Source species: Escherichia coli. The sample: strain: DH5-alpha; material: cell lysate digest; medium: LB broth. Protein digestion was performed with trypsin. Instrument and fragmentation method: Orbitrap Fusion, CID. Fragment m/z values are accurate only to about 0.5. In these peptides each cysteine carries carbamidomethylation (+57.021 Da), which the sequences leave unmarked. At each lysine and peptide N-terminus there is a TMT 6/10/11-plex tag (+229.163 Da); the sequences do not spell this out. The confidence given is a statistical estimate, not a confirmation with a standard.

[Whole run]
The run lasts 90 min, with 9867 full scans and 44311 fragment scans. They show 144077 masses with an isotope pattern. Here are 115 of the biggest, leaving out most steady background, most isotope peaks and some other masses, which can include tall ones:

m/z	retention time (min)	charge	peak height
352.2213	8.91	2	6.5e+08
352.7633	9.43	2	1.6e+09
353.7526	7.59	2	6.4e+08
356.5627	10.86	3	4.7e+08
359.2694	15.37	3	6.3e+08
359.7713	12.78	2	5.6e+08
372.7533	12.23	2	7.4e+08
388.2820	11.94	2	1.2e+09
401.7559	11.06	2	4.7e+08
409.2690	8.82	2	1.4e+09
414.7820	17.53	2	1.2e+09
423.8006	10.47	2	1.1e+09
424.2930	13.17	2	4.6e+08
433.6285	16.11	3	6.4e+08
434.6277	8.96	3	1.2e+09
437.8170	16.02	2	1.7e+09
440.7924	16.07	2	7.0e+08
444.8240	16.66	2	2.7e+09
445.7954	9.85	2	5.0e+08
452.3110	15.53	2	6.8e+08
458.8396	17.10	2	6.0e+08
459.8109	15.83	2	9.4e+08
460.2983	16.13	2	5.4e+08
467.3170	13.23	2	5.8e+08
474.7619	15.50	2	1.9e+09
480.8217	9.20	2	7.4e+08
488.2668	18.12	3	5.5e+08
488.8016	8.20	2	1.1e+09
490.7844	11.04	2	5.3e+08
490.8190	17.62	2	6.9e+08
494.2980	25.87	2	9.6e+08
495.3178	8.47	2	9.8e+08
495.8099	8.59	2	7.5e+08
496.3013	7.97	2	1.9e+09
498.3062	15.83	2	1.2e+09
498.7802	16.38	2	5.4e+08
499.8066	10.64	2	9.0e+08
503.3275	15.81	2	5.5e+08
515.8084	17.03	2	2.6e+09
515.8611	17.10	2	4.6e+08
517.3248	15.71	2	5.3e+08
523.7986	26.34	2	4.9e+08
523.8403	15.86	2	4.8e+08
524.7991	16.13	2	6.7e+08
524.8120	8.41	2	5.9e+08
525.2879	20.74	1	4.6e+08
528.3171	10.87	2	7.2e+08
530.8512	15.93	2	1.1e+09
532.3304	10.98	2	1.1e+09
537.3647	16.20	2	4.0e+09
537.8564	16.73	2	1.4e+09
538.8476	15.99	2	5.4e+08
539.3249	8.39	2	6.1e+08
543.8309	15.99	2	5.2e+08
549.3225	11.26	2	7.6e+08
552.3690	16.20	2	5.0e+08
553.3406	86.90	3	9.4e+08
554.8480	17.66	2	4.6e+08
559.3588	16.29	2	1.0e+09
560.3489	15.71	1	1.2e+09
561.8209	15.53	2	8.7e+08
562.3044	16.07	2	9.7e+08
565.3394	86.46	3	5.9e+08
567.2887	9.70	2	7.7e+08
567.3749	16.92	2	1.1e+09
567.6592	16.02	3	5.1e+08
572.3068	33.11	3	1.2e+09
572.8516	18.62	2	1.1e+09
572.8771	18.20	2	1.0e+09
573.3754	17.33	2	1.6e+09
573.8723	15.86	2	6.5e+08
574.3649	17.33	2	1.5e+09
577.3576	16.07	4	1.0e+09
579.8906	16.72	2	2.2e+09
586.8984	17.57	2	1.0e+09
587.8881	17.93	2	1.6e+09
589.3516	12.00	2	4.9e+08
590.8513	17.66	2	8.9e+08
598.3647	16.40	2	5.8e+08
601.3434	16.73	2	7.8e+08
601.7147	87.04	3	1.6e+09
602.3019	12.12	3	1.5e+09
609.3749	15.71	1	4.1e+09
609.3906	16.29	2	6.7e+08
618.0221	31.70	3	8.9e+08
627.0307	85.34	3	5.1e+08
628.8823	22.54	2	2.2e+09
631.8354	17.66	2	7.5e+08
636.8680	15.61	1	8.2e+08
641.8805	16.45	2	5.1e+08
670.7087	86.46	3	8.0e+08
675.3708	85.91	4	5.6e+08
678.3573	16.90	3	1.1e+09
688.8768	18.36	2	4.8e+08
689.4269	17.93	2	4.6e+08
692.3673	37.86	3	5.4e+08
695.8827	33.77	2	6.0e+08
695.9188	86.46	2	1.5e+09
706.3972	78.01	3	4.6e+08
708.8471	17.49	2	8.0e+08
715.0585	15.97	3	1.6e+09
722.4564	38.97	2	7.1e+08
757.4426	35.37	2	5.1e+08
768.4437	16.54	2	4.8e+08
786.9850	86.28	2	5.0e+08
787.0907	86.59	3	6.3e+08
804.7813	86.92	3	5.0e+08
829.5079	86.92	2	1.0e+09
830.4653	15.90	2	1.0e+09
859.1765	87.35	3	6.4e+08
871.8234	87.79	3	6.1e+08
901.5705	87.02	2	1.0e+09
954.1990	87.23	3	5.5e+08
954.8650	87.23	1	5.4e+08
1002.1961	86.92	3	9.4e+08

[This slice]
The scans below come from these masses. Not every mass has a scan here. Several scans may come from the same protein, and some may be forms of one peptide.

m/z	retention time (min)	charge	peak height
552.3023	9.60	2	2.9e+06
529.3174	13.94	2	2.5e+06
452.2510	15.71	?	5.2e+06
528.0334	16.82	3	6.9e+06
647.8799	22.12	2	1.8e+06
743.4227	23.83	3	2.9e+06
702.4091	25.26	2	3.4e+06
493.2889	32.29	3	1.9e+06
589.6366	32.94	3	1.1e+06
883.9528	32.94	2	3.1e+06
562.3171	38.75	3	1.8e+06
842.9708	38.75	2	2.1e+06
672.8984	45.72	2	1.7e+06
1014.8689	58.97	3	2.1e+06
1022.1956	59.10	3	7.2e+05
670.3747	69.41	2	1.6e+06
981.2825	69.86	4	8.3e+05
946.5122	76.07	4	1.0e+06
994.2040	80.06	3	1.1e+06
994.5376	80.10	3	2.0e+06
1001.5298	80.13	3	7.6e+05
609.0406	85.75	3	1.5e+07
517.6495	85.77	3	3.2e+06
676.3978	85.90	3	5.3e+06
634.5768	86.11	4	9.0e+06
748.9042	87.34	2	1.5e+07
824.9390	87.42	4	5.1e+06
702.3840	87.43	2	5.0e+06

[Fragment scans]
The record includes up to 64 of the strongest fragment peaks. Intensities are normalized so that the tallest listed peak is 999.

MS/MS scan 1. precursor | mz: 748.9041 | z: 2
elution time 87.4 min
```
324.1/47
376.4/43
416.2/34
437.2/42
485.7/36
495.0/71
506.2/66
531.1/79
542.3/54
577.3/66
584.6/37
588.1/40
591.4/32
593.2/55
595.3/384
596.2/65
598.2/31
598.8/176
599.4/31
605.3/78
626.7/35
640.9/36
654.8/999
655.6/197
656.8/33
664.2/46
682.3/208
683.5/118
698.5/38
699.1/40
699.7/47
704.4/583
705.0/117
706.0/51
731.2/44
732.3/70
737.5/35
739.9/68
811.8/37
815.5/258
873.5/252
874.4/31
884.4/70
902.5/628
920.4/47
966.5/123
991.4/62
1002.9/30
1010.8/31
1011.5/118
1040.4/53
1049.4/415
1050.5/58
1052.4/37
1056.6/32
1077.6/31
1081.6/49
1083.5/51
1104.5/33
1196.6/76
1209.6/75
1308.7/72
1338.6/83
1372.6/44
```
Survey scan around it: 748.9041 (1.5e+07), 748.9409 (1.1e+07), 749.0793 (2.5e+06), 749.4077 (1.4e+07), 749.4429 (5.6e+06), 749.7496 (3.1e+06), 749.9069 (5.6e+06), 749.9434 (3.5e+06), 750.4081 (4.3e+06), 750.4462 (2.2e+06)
Ion assignments:
* 506.2 = y4
* 577.3 = y5 +A
* 966.5 = y8 +FIE
* 1081.6 = y9 +D
* 1196.6 = y10 +D
* 598.8 = y10²⁺
* 416.2 = b2 +AD
* 531.1 = b3 +D
* 920.4 = b6 +FIE
* 991.4 = b7 +A
* 1104.5 = b8 +L
* 902.5 = b6-H2O
* 739.9 = precursor-H2O²⁺
Top hit: ADDFIEALFAR [0.99]
Protein: Signal recognition particle receptor FtsY (ftsY, P10121)

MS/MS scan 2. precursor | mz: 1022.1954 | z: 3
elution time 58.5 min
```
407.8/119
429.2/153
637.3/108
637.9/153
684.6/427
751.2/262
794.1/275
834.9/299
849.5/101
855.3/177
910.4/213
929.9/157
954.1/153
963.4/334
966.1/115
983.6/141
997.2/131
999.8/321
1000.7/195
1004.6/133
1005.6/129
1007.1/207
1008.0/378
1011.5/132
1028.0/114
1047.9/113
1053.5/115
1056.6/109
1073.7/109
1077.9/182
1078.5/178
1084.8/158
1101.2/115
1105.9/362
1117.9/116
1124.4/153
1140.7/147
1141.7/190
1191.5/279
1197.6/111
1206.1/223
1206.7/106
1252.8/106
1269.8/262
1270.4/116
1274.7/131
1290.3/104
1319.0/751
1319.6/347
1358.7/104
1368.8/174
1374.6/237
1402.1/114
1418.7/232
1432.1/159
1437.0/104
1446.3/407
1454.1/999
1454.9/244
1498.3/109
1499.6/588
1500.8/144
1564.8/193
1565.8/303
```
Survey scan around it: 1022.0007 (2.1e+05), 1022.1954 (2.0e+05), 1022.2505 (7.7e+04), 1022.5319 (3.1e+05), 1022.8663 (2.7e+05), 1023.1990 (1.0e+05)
Ion assignments:
* 684.6 = y6
* 910.4 = y8 +PE
* 1011.5 = y9 +T
* 1140.7 = y10 +E
* 1269.8 = y11 +E
* 1368.8 = y12 +V
* 1564.8 = y14 +PV
* 1105.9 = y20²⁺
* 1206.1 = y22²⁺ +AE
* 1270.4 = y23²⁺ +E
* 1319.0 = y24²⁺ +P
* 429.2 = b2 +AQ
* 855.3 = b6
* 1053.5 = b8 +VV
* 1252.8 = b10 +AQ
* 963.4 = b16²⁺
* 1028.0 = b17²⁺ +E
* 1078.5 = b18²⁺ +T
* 1191.5 = b20²⁺ +PE
* 954.1 = b16-H2O²⁺
* 1437.0 = b25-H2O²⁺
Top hit: AQPEAEVVAQPEPVVEETPEPVAIER with a sodium ion in place of a proton (+21.982 Da); the site is not settled [0.90]
Protein: Signal recognition particle receptor FtsY (ftsY, P10121)

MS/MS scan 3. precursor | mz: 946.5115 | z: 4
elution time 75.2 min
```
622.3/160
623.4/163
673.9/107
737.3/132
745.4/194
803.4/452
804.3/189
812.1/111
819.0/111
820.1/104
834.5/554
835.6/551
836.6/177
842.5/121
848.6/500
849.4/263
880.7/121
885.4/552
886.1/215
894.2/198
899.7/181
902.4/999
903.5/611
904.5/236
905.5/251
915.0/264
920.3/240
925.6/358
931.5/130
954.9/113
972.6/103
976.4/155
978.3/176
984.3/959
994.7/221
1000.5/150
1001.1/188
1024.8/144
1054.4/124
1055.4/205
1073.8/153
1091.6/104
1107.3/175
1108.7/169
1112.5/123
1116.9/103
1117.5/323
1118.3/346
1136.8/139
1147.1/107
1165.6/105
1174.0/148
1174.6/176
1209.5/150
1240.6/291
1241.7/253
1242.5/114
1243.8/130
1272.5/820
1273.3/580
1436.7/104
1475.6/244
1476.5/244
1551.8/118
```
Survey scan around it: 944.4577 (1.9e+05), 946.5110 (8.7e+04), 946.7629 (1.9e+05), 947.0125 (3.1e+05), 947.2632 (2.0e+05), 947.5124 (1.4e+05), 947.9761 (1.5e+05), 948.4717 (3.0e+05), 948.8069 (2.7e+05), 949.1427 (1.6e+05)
Ion assignments:
* 622.3 = y3 +FVK
* 834.5 = y5 +PD
* 905.5 = y6 +A
* 976.4 = y7 +A
* 1091.6 = y8 +D
* 1000.5 = y17²⁺
* 1117.5 = y19²⁺ +PH
* 745.4 = y19³⁺
* 1174.6 = y20²⁺ +N
* 1272.5 = y22²⁺ +PV
* 848.6 = y22³⁺
* 803.4 = b5
* 902.4 = b6 +V
* 1112.5 = b8 +PL
* 1240.6 = b9 +Q
* 1107.3 = b18²⁺
* 1475.6 = b26²⁺
* 984.3 = b26³⁺
* 737.3 = y4 or y12²⁺
* 804.3 = b5 13C
* 903.5 = b6 13C
* 1241.7 = b9 13C
Top hit: ESVEEVPLQPVNPHSANRPPVVSDAAPDFVK [0.99]
Protein: Probable pyruvate-flavodoxin oxidoreductase (ydbK, P52647)

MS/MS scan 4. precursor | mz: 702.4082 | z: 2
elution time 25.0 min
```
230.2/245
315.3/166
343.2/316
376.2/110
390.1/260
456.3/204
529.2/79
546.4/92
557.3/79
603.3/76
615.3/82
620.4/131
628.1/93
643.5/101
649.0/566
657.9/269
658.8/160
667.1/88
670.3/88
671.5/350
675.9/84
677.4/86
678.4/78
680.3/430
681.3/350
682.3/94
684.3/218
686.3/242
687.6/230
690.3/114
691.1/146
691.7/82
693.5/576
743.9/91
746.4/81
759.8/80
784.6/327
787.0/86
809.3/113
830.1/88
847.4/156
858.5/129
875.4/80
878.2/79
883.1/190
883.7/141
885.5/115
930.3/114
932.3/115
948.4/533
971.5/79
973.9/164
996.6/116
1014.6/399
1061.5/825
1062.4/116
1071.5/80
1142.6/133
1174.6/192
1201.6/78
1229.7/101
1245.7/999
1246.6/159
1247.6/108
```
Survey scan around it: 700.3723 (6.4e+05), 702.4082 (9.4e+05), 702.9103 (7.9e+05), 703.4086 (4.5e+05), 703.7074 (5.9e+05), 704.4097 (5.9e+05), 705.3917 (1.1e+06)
Ion assignments:
* 390.1 = y4
* 620.4 = y6 +TE
* 847.4 = y8 +NL
* 948.4 = y9 +T
* 1061.5 = y10 +I
* 343.2 = b1 +I
* 456.3 = b2 +I
* 557.3 = b3 +T
* 671.5 = b4 +N
* 784.6 = b5 +L
* 885.5 = b6 +T
* 1014.6 = b7 +E
* 1071.5 = b8 +G
* 1142.6 = b9 +A
* 1229.7 = b10 +S
* 603.3 = y6-NH3
* 996.6 = b7-H2O
* 315.3 = a1
* 529.2 = a3
* 643.5 = a4
* 1201.6 = a10
* 693.5 = precursor-H2O²⁺
* 1062.4 = y10 13C
Top hit: IITNLTEGASR [0.99]
Protein: Signal recognition particle receptor FtsY (ftsY, P10121)

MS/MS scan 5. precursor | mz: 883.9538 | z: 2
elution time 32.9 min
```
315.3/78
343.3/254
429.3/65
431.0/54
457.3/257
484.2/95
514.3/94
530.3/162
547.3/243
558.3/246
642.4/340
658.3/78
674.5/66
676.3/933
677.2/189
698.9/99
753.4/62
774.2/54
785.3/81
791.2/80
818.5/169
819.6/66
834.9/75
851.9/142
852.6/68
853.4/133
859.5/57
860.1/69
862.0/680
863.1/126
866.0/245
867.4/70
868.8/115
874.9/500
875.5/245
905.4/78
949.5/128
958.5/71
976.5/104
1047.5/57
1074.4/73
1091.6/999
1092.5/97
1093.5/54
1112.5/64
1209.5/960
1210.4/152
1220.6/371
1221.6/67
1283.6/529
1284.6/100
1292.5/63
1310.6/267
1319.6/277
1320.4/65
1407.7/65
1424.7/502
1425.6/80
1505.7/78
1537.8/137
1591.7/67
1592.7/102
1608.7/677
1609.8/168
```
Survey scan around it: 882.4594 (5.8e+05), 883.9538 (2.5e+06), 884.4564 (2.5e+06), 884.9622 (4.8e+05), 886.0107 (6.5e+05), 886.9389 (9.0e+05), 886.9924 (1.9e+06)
Ion assignments:
* 547.3 = y4
* 676.3 = y5 +E
* 791.2 = y6 +D
* 949.5 = y8 +SA
* 1112.5 = y9 +Y
* 1209.5 = y10 +P
* 1310.6 = y11 +T
* 1424.7 = y12 +N
* 343.3 = b1 +L
* 457.3 = b2 +N
* 558.3 = b3 +T
* 818.5 = b5 +PY
* 905.4 = b6 +S
* 976.5 = b7 +A
* 1091.6 = b8 +D
* 1220.6 = b9 +E
* 1319.6 = b10 +V
* 1505.7 = b11 +W
* 1592.7 = b12 +S
* 658.3 = y5-H2O
* 1292.5 = y11-H2O
* 1407.7 = y12-NH3
* 958.5 = b7-H2O
* 1074.4 = b8-NH3
* 315.3 = a1
* 429.3 = a2
* 530.3 = a3
* 874.9 = precursor-H2O²⁺
* 677.2 = y5 13C
* 819.6 = b5 13C
* 1092.5 = b8 13C
* 1210.4 = y10 13C
* 1221.6 = b9 13C
* 1320.4 = b10 13C
* 1425.6 = y12 13C
Top hit: LNTPYSADEVWSR [0.99]
Protein: Probable pyruvate-flavodoxin oxidoreductase (ydbK, P52647)

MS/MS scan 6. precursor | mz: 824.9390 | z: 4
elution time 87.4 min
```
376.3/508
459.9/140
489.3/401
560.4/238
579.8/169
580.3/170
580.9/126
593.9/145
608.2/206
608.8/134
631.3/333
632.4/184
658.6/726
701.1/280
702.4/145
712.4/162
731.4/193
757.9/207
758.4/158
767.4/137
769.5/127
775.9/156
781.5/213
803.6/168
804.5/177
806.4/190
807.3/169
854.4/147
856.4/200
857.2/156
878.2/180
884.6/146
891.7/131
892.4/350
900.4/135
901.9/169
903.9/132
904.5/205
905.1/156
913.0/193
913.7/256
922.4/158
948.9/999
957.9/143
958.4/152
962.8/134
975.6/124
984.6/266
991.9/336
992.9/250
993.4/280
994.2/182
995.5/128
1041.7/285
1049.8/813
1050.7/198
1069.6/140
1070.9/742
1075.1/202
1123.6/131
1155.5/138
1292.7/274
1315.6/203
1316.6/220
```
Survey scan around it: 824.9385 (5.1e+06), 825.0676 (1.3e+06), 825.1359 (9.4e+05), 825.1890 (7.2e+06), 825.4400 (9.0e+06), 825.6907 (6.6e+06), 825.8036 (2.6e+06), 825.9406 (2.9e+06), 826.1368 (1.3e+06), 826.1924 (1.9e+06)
Ion assignments:
* 1315.6 = y12
* 658.6 = y12²⁺
* 892.4 = y17²⁺
* 948.9 = y18²⁺ +L
* 1041.7 = y20²⁺ +DA
* 1155.5 = y23²⁺ +GLG
* 804.5 = b6
* 806.4 = b15²⁺
* 856.4 = b16²⁺ +V
* 991.9 = b19²⁺ +SAL
Top hit: TVTAAMLAGLGDALPVSALPPDGTWPMGTTR [0.60]
Protein: Probable pyruvate-flavodoxin oxidoreductase (ydbK, P52647), if the peptide is right

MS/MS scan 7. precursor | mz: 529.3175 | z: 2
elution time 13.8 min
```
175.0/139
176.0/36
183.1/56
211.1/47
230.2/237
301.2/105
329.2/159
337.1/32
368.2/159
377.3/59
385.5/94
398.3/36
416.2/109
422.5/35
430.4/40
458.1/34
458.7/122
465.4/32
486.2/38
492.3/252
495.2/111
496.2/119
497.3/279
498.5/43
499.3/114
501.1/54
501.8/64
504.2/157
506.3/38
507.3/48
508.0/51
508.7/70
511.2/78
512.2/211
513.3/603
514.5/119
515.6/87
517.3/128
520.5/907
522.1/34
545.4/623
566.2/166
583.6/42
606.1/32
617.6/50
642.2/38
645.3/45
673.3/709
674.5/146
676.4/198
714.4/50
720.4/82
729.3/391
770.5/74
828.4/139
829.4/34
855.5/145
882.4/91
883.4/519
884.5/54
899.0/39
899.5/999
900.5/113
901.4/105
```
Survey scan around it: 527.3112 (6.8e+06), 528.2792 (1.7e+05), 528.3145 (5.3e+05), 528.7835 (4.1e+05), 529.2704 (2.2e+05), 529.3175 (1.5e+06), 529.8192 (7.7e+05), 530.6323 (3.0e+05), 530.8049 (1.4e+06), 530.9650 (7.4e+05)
Ion assignments:
* 175.0 = y1 +R
* 513.3 = y4 +QPI
* 642.2 = y5 +E
* 729.3 = y6 +S
* 329.2 = b1 +V
* 416.2 = b2 +S
* 545.4 = b3 +E
* 673.3 = b4 +Q
* 883.4 = b6 +PI
* 368.2 = y3-NH3
* 398.3 = b2-H2O
* 301.2 = a1
* 517.3 = a3
* 645.3 = a4
* 855.5 = a6
* 520.5 = precursor-H2O²⁺
* 674.5 = b4 13C
* 884.5 = b6 13C
Top hit: VSEQPIR [0.99]
Protein: Probable pyruvate-flavodoxin oxidoreductase (ydbK, P52647)

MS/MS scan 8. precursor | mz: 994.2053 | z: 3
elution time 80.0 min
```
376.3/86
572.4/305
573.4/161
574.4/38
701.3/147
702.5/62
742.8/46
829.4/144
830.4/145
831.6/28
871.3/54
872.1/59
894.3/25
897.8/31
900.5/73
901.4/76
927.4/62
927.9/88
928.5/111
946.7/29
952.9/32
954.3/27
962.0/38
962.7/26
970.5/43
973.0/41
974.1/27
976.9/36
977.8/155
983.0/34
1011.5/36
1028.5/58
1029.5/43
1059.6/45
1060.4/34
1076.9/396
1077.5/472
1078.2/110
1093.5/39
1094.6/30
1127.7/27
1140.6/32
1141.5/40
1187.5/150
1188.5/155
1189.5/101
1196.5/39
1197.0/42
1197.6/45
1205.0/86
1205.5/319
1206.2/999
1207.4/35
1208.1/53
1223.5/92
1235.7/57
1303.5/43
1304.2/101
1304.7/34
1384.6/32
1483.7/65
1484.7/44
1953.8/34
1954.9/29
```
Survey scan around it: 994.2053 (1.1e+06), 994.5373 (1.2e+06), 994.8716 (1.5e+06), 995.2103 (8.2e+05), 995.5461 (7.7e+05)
Ion assignments:
* 376.3 = y1 +K
* 572.4 = y3 +PV
* 701.3 = y4 +E
* 829.4 = y5 +Q
* 900.5 = y6 +A
* 1028.5 = y7 +Q
* 1127.7 = y8 +V
* 1059.6 = b7
* 1187.5 = b8 +Q
* 927.9 = b14²⁺
* 976.9 = b15²⁺ +V
* 1076.9 = b17²⁺ +QA
* 1140.6 = b18²⁺ +Q
* 1205.5 = b19²⁺ +E
* 1011.5 = y7-NH3
* 702.5 = y4 13C
* 1029.5 = y7 13C
* 1060.4 = b7 13C
Top hit: ETEVQNEQPVVEEIVQAQEPVK [0.90]
Protein: Signal recognition particle receptor FtsY (ftsY, P10121)

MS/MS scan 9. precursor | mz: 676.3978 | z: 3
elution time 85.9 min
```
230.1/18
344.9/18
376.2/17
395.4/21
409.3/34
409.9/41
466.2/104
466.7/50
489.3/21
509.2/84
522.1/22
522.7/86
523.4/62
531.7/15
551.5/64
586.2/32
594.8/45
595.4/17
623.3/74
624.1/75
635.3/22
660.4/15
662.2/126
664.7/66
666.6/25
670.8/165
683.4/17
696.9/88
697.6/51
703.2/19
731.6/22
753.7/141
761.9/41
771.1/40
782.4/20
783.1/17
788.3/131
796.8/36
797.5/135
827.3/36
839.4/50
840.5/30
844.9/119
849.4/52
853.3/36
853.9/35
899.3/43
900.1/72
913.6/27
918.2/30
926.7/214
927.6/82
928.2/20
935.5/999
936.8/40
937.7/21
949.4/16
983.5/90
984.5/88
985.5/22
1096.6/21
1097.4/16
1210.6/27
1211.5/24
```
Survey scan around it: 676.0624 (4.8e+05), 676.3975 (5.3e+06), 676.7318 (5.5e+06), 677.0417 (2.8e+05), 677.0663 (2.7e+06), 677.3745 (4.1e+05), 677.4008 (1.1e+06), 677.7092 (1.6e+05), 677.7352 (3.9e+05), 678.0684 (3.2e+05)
Ion assignments:
* 635.3 = y5
* 839.4 = y7 +GF
* 926.7 = y8 +S
* 983.5 = y9 +G
* 1096.6 = y10 +L
* 1210.6 = y11 +N
* 466.2 = b4²⁺
* 551.5 = b6²⁺ +LG
* 623.3 = b8²⁺ +SG
* 696.9 = b9²⁺ +F
* 753.7 = b10²⁺ +I
* 913.6 = b4-H2O
* 788.3 = b11-H2O²⁺
* 522.7 = b5²⁺ or y4
* 840.5 = y7 13C
* 927.6 = y8 13C
* 1211.5 = y11 13C
Top hit: TKENLGSGFISLFR [0.99]
Protein: Signal recognition particle receptor FtsY (ftsY, P10121)

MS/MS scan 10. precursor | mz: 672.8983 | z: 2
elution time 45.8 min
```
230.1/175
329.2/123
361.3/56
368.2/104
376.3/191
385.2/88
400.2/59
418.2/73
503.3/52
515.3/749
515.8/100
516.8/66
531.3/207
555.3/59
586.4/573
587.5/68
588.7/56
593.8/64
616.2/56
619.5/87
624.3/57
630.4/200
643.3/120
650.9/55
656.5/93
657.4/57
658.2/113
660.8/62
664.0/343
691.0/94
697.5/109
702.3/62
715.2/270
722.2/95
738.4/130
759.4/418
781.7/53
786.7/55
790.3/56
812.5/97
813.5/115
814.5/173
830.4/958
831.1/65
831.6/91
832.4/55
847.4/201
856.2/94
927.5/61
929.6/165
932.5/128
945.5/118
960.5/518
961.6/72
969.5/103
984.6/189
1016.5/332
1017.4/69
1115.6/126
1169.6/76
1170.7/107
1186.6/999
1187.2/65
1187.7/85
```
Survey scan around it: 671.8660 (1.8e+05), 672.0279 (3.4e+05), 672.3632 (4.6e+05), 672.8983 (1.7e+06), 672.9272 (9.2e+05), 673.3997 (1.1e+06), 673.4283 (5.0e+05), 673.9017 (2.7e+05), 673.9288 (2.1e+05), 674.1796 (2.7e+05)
Ion assignments:
* 385.2 = y3 +PIR
* 555.3 = y5 +GI
* 702.3 = y6 +F
* 830.4 = y7 +Q
* 945.5 = y8 +D
* 1016.5 = y9 +A
* 329.2 = b1 +V
* 400.2 = b2 +A
* 515.3 = b3 +D
* 643.3 = b4 +Q
* 790.3 = b5 +F
* 847.4 = b6 +G
* 960.5 = b7 +I
* 1170.7 = b9 +PI
* 368.2 = y3-NH3
* 813.5 = y7-NH3
* 927.5 = y8-H2O
* 932.5 = a7
* 664.0 = precursor-H2O²⁺
* 961.6 = b7 13C
* 1017.4 = y9 13C
Top hit: VADQFGIPIR [0.99]
Protein: Signal recognition particle receptor FtsY (ftsY, P10121)

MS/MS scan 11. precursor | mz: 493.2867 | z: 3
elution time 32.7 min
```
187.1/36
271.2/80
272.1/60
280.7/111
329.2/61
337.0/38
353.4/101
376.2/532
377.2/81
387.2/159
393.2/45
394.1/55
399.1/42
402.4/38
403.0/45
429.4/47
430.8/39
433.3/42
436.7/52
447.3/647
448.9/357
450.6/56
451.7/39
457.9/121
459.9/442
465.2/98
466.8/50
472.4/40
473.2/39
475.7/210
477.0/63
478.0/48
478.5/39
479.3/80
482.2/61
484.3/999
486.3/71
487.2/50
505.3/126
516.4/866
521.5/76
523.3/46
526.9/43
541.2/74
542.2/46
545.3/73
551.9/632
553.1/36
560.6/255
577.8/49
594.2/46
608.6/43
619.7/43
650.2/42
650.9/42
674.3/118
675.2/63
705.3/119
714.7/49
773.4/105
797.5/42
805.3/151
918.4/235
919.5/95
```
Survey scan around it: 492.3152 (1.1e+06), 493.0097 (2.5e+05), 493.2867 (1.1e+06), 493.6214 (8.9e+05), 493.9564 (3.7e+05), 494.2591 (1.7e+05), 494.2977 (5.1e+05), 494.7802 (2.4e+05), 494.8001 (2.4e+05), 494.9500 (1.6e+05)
Ion assignments:
* 376.2 = y1 +K
* 447.3 = y2 +A
* 280.7 = y3²⁺ +L
* 560.6 = y8²⁺
* 805.3 = b5
* 918.4 = b6 +I
* 459.9 = b6²⁺
* 516.4 = b7²⁺ +L
* 551.9 = b8²⁺ +A
* 377.2 = y1 13C
* 919.5 = b6 13C
Top hit: EEMGEILAK [0.98]
Protein: Signal recognition particle receptor FtsY (ftsY, P10121)

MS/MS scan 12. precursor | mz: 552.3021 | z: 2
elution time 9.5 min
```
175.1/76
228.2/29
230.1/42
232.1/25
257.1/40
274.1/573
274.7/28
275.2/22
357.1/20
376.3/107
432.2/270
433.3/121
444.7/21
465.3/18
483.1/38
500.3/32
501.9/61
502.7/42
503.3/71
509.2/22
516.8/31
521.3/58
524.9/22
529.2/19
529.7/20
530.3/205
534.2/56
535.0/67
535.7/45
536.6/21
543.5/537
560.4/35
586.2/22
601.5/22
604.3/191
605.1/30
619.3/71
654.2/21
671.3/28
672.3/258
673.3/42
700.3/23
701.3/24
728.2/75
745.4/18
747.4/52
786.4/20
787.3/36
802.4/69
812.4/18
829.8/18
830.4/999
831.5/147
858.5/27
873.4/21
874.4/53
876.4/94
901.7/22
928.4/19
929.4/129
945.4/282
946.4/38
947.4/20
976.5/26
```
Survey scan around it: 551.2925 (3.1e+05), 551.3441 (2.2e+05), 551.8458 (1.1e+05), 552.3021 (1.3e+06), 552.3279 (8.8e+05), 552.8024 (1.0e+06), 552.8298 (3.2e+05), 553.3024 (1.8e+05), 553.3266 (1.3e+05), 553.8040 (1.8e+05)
Ion assignments:
* 175.1 = y1 +R
* 274.1 = y2 +V
* 500.3 = y4 +PE
* 672.3 = y6 +AT
* 787.3 = y7 +D
* 432.2 = b2 +SD
* 503.3 = b3 +A
* 604.3 = b4 +T
* 701.3 = b5 +P
* 830.4 = b6 +E
* 929.4 = b7 +V
* 257.1 = y2-NH3
* 654.2 = y6-H2O
* 586.2 = b4-H2O
* 812.4 = b6-H2O
* 802.4 = a6
* 543.5 = precursor-H2O²⁺
* 605.1 = b4 13C
* 673.3 = y6 13C
* 831.5 = b6 13C
Top hit: SDATPEVR [0.99]
Protein: Probable pyruvate-flavodoxin oxidoreductase (ydbK, P52647)

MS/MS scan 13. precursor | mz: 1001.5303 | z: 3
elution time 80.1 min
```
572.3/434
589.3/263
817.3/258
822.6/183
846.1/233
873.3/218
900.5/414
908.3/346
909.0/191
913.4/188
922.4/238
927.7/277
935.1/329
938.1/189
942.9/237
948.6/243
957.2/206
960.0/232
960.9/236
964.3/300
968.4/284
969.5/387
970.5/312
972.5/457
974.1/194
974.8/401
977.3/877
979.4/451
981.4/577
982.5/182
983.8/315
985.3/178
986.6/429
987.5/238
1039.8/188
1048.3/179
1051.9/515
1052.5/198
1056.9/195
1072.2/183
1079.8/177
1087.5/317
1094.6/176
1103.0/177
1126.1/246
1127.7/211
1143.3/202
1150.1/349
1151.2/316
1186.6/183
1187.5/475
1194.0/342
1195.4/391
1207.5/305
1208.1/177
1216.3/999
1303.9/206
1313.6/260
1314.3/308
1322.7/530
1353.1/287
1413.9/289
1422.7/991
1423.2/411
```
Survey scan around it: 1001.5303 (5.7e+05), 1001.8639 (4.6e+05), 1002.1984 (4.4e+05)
Ion assignments:
* 572.3 = y3 +PVK
* 900.5 = y6 +AQE
* 1127.7 = y8 +VQ
* 908.3 = y14²⁺
* 972.5 = y15²⁺ +Q
* 1207.5 = y19²⁺
* 1322.7 = y21²⁺ +TE
* 589.3 = b3 +ETE
* 1187.5 = b8
* 817.3 = b12²⁺
* 1051.9 = b16²⁺
* 1087.5 = b17²⁺ +A
* 1216.3 = b19²⁺ +QE
* 1314.3 = b21²⁺ +PV
* 913.4 = b6-NH3
Top hit: ETEVQNEQPVVEEIVQAQEPVK plus a sodium ion in place of a proton (+21.982 Da), site not determined [0.40]
Protein: Signal recognition particle receptor FtsY (ftsY, P10121), if the peptide is right

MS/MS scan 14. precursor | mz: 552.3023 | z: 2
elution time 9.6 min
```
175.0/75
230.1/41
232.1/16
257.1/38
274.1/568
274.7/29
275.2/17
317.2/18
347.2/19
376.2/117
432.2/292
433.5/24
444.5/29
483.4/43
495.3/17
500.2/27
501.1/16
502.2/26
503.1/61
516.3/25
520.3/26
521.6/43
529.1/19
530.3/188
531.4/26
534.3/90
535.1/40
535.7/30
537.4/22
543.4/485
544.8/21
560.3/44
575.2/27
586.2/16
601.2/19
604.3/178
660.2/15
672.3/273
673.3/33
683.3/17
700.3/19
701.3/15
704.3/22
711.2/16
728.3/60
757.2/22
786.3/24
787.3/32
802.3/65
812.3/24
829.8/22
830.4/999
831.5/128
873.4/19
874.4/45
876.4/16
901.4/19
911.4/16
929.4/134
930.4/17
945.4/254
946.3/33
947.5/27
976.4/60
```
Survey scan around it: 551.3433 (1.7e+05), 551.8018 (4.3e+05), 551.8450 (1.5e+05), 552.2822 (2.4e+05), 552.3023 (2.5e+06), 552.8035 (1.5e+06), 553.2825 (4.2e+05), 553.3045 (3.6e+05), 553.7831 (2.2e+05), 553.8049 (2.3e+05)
Same precursor as scan 12 and at about the same time. The peaks in common include that scan's b4, b6, b7, y1, y2, y4, y6 and y7.
Ion assignments:
* 175.0 = y1 +R
* 274.1 = y2 +V
* 500.2 = y4 +PE
* 672.3 = y6 +AT
* 787.3 = y7 +D
* 432.2 = b2 +SD
* 503.1 = b3 +A
* 604.3 = b4 +T
* 830.4 = b6 +PE
* 929.4 = b7 +V
* 257.1 = y2-NH3
* 812.3 = b6-H2O
* 911.4 = b7-H2O
* 802.3 = a6
* 543.4 = precursor-H2O²⁺
* 831.5 = b6 13C
* 930.4 = b7 13C
Top hit: SDATPEVR [0.99]
Protein: Probable pyruvate-flavodoxin oxidoreductase (ydbK, P52647)

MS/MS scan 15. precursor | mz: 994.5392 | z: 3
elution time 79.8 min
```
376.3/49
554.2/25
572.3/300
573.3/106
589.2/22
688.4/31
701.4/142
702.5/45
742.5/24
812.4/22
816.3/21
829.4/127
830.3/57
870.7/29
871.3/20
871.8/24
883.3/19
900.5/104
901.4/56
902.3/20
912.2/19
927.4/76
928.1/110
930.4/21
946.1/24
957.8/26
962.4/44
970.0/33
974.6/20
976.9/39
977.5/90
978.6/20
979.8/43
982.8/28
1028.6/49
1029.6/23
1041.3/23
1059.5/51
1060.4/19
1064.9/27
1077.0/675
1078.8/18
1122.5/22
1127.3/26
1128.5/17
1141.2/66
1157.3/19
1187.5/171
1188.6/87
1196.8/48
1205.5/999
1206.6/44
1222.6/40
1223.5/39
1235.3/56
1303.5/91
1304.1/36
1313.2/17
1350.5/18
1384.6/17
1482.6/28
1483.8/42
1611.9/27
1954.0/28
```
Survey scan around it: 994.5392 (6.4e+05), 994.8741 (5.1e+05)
Against scan 8, the neutral mass is about 1.00 Da heavier. The peaks in common include scan 8's b17²⁺, b19²⁺, y1, y3, y4, y5, y6 and y7.
Ion assignments:
* 376.3 = y1 +K
* 572.3 = y3 +PV
* 701.4 = y4 +E
* 829.4 = y5 +Q
* 900.5 = y6 +A
* 1028.6 = y7 +Q
* 589.2 = b3 +ETE
* 688.4 = b4 +V
* 816.3 = b5 +Q
* 930.4 = b6 +N
* 1059.5 = b7 +E
* 1384.6 = b10 +Q[+0.9840]PV
* 1483.8 = b11 +V
* 742.5 = b11²⁺
* 928.1 = b14²⁺ +EEI
* 1954.0 = b15 +V
* 977.5 = b15²⁺
* 1077.0 = b17²⁺ +QA
* 1141.2 = b18²⁺ +Q
* 1205.5 = b19²⁺ +E
* 812.4 = y5-NH3
* 1303.5 = b21²⁺ or y21-H2O²⁺
* 573.3 = y3 13C
* 702.5 = y4 13C
* 830.3 = y5 13C
* 901.4 = y6 13C
* 1029.6 = y7 13C
* 1060.4 = b7 13C
Top hit: ETEVQNEQ[+0.9840]PVVEEIVQAQEPVK [0.80]
Protein: Signal recognition particle receptor FtsY (ftsY, P10121), if the peptide is right

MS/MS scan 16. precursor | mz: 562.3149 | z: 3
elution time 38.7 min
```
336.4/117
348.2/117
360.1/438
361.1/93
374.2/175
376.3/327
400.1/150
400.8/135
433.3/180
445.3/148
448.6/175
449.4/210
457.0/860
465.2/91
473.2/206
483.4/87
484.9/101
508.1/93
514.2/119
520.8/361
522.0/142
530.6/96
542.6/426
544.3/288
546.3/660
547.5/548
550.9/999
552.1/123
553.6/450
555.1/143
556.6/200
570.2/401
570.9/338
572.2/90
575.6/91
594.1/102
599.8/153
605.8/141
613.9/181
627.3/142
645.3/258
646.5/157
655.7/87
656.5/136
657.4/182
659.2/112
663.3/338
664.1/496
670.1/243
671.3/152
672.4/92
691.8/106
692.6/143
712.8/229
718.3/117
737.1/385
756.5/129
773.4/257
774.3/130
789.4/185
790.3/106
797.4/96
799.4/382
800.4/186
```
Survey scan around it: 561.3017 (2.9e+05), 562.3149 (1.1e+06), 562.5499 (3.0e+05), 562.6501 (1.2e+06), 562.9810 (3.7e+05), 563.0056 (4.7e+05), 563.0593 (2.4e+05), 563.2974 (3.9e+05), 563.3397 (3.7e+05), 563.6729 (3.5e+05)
Ion assignments:
* 360.1 = y3 +GQR
* 546.3 = y4 +W
* 645.3 = y5 +V
* 773.4 = y6 +Q
* 572.2 = y9²⁺ +EQL
* 657.4 = y11²⁺ +AV
* 799.4 = b6
* 457.0 = b7²⁺ +L
* 520.8 = b8²⁺ +Q
* 570.2 = b9²⁺ +V
* 663.3 = b10²⁺ +W
* 691.8 = b11²⁺ +G
* 627.3 = y5-H2O
* 361.1 = y3 13C
* 774.3 = y6 13C
* 800.4 = b6 13C
Top hit: AAAVEQLQVWGQR [0.99]
Protein: Signal recognition particle receptor FtsY (ftsY, P10121)

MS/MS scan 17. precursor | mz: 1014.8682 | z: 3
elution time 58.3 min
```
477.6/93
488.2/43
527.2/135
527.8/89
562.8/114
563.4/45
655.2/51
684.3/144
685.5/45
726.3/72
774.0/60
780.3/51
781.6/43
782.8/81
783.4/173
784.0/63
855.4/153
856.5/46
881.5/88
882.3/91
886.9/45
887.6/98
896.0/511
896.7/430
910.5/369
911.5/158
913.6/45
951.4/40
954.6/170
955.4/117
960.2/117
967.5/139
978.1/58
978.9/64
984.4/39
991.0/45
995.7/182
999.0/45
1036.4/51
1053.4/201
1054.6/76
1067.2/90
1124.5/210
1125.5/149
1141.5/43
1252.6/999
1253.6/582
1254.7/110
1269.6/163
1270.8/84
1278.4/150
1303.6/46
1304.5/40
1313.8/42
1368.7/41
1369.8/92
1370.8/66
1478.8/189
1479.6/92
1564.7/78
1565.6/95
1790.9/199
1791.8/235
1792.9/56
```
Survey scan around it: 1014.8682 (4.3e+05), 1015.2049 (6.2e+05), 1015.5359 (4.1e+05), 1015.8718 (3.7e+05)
Against scan 2, the neutral mass is about 21.98 Da lighter. Recurring here: scan 2's b6, b8, b10, y6, y8, y11, y12 and y14. Moved by the same mass, divided by the ion's charge: that scan's b18²⁺ to 1067.2.
Ion assignments:
* 488.2 = y4
* 684.3 = y6 +PV
* 910.5 = y8 +PE
* 1269.6 = y11 +EET
* 1368.7 = y12 +V
* 1564.7 = y14 +PV
* 783.4 = y14²⁺
* 1790.9 = y16 +PE
* 896.0 = y16²⁺
* 960.2 = y17²⁺ +Q
* 995.7 = y18²⁺ +A
* 655.2 = b4
* 726.3 = b5 +A
* 855.4 = b6 +E
* 954.6 = b7 +V
* 1053.4 = b8 +V
* 1124.5 = b9 +A
* 562.8 = b9²⁺
* 1252.6 = b10 +Q
* 1478.8 = b12 +PE
* 887.6 = b15²⁺ +PVV
* 1067.2 = b18²⁺ +EET
* 1278.4 = b22²⁺
* 1313.8 = b23²⁺ +A
* 774.0 = y14-H2O²⁺
* 886.9 = y16-H2O²⁺
* 685.5 = y6 13C
* 856.5 = b6 13C
* 911.5 = y8 13C
* 955.4 = b7 13C
* 1054.6 = b8 13C
* 1125.5 = b9 13C
* 1253.6 = b10 13C
* 1270.8 = y11 13C
* 1791.8 = y16 13C
Top hit: AQPEAEVVAQPEPVVEETPEPVAIER [0.99]
Protein: Signal recognition particle receptor FtsY (ftsY, P10121)

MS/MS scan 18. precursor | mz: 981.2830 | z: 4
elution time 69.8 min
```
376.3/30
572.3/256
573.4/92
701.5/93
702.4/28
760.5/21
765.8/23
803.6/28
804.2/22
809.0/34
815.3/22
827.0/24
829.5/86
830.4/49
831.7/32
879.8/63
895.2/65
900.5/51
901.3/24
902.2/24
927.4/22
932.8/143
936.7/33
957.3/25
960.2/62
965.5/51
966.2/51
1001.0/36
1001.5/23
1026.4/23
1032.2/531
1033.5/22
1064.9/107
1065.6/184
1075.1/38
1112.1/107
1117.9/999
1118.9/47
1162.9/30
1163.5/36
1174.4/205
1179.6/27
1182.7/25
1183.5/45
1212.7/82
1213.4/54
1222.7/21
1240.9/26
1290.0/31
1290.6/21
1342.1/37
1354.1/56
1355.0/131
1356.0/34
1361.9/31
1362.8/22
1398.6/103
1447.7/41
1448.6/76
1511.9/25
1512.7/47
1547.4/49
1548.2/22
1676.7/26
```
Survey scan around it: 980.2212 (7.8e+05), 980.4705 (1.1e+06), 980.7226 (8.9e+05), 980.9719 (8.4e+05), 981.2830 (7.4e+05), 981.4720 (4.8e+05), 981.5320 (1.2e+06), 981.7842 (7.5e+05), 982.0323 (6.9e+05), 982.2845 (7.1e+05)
Compared with scan 8, this peptide measures about 941.51 Da heavier. Recurring here: scan 8's y1, y3, y4, y5 and y6. Moved by the same mass, divided by the ion's charge: that scan's b14²⁺ to 1398.6 (b20²⁺ here), b15²⁺ to 1447.7 (b21²⁺ here), b17²⁺ to 1547.4 (b23²⁺ here).
Ion assignments:
* 376.3 = y1 +K
* 572.3 = y3 +PV
* 701.5 = y4 +E
* 829.5 = y5 +Q
* 900.5 = y6 +A
* 1240.9 = y9 +IVQ
* 1001.0 = b13²⁺
* 1064.9 = b14²⁺ +Q
* 1212.7 = b17²⁺ +PVV
* 1398.6 = b20²⁺ +EEI
* 1447.7 = b21²⁺ +V
* 1511.9 = b22²⁺ +Q
* 1547.4 = b23²⁺ +A
* 1032.2 = b23³⁺
* 1117.9 = b25³⁺ +QE
* 1222.7 = y9-H2O
* 573.4 = y3 13C
* 702.4 = y4 13C
* 830.4 = y5 13C
* 901.3 = y6 13C
Top hit: EQTPEKETEVQNEQPVVEEIVQAQEPVK [0.99]
Protein: Signal recognition particle receptor FtsY (ftsY, P10121)

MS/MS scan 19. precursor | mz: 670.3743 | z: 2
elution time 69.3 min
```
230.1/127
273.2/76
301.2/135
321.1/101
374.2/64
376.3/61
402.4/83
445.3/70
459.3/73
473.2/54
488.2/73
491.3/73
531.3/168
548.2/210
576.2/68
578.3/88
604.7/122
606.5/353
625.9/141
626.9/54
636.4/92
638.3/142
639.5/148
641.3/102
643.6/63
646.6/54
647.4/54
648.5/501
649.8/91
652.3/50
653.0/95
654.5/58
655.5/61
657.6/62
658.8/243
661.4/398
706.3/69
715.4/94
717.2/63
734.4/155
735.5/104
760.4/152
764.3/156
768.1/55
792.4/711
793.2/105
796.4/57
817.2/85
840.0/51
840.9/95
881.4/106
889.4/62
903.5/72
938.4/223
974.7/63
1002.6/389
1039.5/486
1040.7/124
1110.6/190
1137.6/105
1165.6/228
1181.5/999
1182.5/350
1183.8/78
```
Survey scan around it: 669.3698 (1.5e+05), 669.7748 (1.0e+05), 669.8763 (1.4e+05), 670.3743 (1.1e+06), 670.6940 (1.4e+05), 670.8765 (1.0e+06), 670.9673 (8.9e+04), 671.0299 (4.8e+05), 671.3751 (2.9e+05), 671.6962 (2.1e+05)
Ion assignments:
* 548.2 = y4
* 734.4 = y5 +W
* 881.4 = y6 +F
* 938.4 = y7 +G
* 1039.5 = y8 +T
* 301.2 = b1 +A
* 402.4 = b2 +T
* 459.3 = b3 +G
* 606.5 = b4 +F
* 792.4 = b5 +W
* 889.4 = b6 +P
* 1002.6 = b7 +L
* 1165.6 = b8 +Y
* 321.1 = y2-NH3
* 531.3 = y4-NH3
* 273.2 = a1
* 374.2 = a2
* 578.3 = a4
* 1137.6 = a8
* 661.4 = precursor-H2O²⁺
* 793.2 = b5 13C
* 1040.7 = y8 13C
Top hit: ATGFWPLYR [0.99]
Protein: Probable pyruvate-flavodoxin oxidoreductase (ydbK, P52647)

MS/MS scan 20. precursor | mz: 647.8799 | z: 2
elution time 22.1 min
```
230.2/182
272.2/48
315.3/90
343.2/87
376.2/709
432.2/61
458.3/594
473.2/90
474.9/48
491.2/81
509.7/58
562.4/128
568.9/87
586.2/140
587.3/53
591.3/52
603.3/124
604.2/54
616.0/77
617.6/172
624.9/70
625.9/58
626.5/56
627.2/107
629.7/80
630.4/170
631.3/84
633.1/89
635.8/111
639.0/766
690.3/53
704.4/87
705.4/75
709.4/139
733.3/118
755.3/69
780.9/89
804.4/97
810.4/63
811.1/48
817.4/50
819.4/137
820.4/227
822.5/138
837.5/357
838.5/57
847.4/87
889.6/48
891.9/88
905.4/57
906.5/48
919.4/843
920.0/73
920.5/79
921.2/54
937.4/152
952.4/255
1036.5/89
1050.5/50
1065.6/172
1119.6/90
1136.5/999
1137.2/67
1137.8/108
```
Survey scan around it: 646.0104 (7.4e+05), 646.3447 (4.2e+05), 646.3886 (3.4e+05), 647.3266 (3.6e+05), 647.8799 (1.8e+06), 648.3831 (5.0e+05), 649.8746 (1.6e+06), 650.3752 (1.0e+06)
Ion assignments:
* 376.2 = y1 +K
* 491.2 = y2 +D
* 562.4 = y3 +A
* 709.4 = y4 +F
* 837.5 = y5 +Q
* 952.4 = y6 +D
* 343.2 = b1 +L
* 458.3 = b2 +D
* 586.2 = b3 +Q
* 733.3 = b4 +F
* 804.4 = b5 +A
* 919.4 = b6 +D
* 473.2 = y2-H2O
* 819.4 = y5-H2O
* 820.4 = y5-NH3
* 315.3 = a1
* 639.0 = precursor-H2O²⁺
* 587.3 = b3 13C
* 838.5 = y5 13C
Top hit: LDQFADK [0.99]
Protein: Probable pyruvate-flavodoxin oxidoreductase (ydbK, P52647)

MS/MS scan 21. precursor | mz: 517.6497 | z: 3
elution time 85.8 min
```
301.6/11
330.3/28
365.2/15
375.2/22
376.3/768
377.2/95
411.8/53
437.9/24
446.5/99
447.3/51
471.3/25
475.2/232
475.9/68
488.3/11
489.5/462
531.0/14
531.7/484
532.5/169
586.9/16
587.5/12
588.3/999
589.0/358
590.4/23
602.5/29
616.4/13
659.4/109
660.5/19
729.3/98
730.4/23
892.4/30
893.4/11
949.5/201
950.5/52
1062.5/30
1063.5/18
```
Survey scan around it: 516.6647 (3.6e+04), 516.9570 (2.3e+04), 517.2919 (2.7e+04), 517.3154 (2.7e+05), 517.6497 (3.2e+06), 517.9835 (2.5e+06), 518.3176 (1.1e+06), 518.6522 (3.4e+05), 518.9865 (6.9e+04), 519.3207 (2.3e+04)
Ion assignments:
* 376.3 = y1 +K
* 489.5 = y2 +L
* 602.5 = y3 +L
* 659.4 = y4 +G
* 330.3 = y4²⁺
* 411.8 = y5²⁺ +Y
* 729.3 = b5
* 892.4 = b6 +Y
* 446.5 = b6²⁺
* 949.5 = b7 +G
* 475.2 = b7²⁺
* 1062.5 = b8 +L
* 531.7 = b8²⁺
* 588.3 = b9²⁺ +L
* 471.3 = y2-H2O
* 437.9 = b6-H2O²⁺
* 377.2 = y1 13C
* 660.5 = y4 13C
* 730.4 = b5 13C
* 893.4 = b6 13C
* 950.5 = b7 13C
* 1063.5 = b8 13C
Top hit: DAEALYGLLK [0.99]
Protein: Signal recognition particle receptor FtsY (ftsY, P10121)

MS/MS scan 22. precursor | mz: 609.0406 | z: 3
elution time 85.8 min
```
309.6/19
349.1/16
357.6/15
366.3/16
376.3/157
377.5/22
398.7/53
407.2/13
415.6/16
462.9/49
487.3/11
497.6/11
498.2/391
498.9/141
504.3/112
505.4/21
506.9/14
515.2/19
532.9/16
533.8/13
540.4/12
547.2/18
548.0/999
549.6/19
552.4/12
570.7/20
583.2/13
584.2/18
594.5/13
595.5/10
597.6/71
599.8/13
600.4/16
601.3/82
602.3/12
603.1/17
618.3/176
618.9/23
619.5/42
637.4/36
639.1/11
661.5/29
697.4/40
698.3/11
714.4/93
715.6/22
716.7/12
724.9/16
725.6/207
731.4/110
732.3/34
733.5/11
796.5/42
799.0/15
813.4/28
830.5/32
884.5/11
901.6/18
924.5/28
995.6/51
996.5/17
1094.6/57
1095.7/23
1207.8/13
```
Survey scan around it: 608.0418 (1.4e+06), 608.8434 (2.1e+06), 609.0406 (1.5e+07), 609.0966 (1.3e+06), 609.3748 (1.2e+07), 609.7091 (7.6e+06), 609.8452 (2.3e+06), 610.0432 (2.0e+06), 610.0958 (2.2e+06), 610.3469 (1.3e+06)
Ion assignments:
* 376.3 = y1 +K
* 504.3 = y2 +Q
* 618.3 = y3 +N
* 731.4 = y4 +L
* 830.5 = y5 +V
* 697.4 = b4
* 796.5 = b5 +V
* 398.7 = b5²⁺
* 924.5 = b6 +Q
* 462.9 = b6²⁺
* 995.6 = b7 +A
* 498.2 = b7²⁺
* 1094.6 = b8 +V
* 548.0 = b8²⁺
* 661.5 = b10²⁺ +LN
* 725.6 = b11²⁺ +Q
* 601.3 = y3-NH3
* 714.4 = y4-NH3
* 813.4 = y5-NH3
* 505.4 = y2 13C
* 602.3 = y3-NH3 13C
* 698.3 = b4 13C
* 732.3 = y4 13C
* 996.5 = b7 13C
* 1095.7 = b8 13C
Top hit: LPQEVQAVLNQK [0.99]
Protein: Probable pyruvate-flavodoxin oxidoreductase (ydbK, P52647)

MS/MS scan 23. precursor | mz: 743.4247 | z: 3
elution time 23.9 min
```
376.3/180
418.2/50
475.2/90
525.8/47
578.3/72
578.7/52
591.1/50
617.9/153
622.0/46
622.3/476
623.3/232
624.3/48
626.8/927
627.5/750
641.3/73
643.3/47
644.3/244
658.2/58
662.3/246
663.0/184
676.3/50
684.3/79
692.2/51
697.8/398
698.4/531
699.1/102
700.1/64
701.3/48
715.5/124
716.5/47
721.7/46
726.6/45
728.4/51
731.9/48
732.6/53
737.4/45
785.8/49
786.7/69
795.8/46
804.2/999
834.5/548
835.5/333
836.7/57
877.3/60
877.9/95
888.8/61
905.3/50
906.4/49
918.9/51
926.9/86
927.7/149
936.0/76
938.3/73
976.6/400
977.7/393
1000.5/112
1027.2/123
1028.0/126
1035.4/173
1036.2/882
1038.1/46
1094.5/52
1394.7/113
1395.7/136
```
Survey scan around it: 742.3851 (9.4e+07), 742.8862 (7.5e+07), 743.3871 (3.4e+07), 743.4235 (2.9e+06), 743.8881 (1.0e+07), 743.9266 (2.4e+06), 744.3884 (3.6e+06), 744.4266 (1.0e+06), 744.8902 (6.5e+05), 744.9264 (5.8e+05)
Against scan 3, this peptide measures about 1554.76 Da lighter. Shared peaks include that scan's y3, y5 and y7. Moved by the same mass, divided by the ion's charge: scan 3's b26²⁺ to 698.4 (b12²⁺ here).
Ion assignments:
* 376.3 = y1 +K
* 475.2 = y2 +V
* 622.3 = y3 +F
* 834.5 = y5 +PD
* 976.6 = y7 +AA
* 785.8 = y13²⁺
* 658.2 = b4
* 525.8 = b8²⁺
* 626.8 = b10²⁺ +SD
* 662.3 = b11²⁺ +A
* 1394.7 = b12 +A
* 698.4 = b12²⁺
* 804.2 = b14²⁺ +PD
* 877.9 = b15²⁺ +F
* 926.9 = b16²⁺ +V
* 728.4 = y12-H2O²⁺
* 641.3 = b4-NH3
* 617.9 = b10-H2O²⁺
* 623.3 = y3 13C
* 835.5 = y5 13C
Top hit: SANRPPVVSDAAPDFVK [0.99]
Protein: Probable pyruvate-flavodoxin oxidoreductase (ydbK, P52647)

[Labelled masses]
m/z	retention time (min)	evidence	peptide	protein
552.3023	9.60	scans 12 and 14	SDATPEVR	ydbK
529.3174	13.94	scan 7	VSEQPIR	ydbK
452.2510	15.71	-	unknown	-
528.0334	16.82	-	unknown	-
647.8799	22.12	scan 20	LDQFADK	ydbK
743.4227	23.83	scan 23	SANRPPVVSDAAPDFVK	ydbK
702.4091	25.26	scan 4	IITNLTEGASR	ftsY
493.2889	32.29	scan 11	EEMGEILAK	ftsY
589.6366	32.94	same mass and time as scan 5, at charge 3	LNTPYSADEVWSR	ydbK
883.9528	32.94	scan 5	LNTPYSADEVWSR	ydbK
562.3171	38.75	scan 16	AAAVEQLQVWGQR	ftsY
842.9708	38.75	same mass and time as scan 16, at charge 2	AAAVEQLQVWGQR	ftsY
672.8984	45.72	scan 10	VADQFGIPIR	ftsY
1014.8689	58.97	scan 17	AQPEAEVVAQPEPVVEETPEPVAIER	ftsY
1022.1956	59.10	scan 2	AQPEAEVVAQPEPVVEETPEPVAIER, carrying a sodium ion in place of a proton (+21.982 Da) at an undetermined site	ftsY
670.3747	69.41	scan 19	ATGFWPLYR	ydbK
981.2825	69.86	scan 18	EQTPEKETEVQNEQPVVEEIVQAQEPVK	ftsY
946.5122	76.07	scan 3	ESVEEVPLQPVNPHSANRPPVVSDAAPDFVK	ydbK
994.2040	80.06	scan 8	ETEVQNEQPVVEEIVQAQEPVK	ftsY
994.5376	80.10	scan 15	ETEVQNEQ[+0.9840]PVVEEIVQAQEPVK (uncertain)	ftsY, if the peptide is right
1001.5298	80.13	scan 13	ETEVQNEQPVVEEIVQAQEPVK with a sodium ion in place of a proton (+21.982 Da) (unlocalised) (only a guess)	ftsY, if the peptide is right
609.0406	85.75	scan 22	LPQEVQAVLNQK	ydbK
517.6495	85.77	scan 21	DAEALYGLLK	ftsY
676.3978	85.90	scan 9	TKENLGSGFISLFR	ftsY
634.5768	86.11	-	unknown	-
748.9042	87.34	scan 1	ADDFIEALFAR	ftsY
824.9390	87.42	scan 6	TVTAAMLAGLGDALPVSALPPDGTWPMGTTR (uncertain)	ydbK, if the peptide is right
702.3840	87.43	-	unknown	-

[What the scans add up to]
- Scans 1, 2, 4, 8, 9, 10, 11, 16, 17, 18 and 21: 10 peptides of Signal recognition particle receptor FtsY (ftsY, P10121). These scans cover residues 19-46, 84-109, 206-219, 248-258, 263-281, 334-346, 460-469 and 485-495 of its 497 residues. Scans 13 and 15 may belong here too.
- Scans 3, 5, 7, 12, 14, 19, 20, 22 and 23: 8 peptides of Probable pyruvate-flavodoxin oxidoreductase (ydbK, P52647). These scans cover residues 470-476, 512-536, 610-640, 901-907, 918-925 and 1090-1098 of its 1174 residues. Scan 6 may belong here too.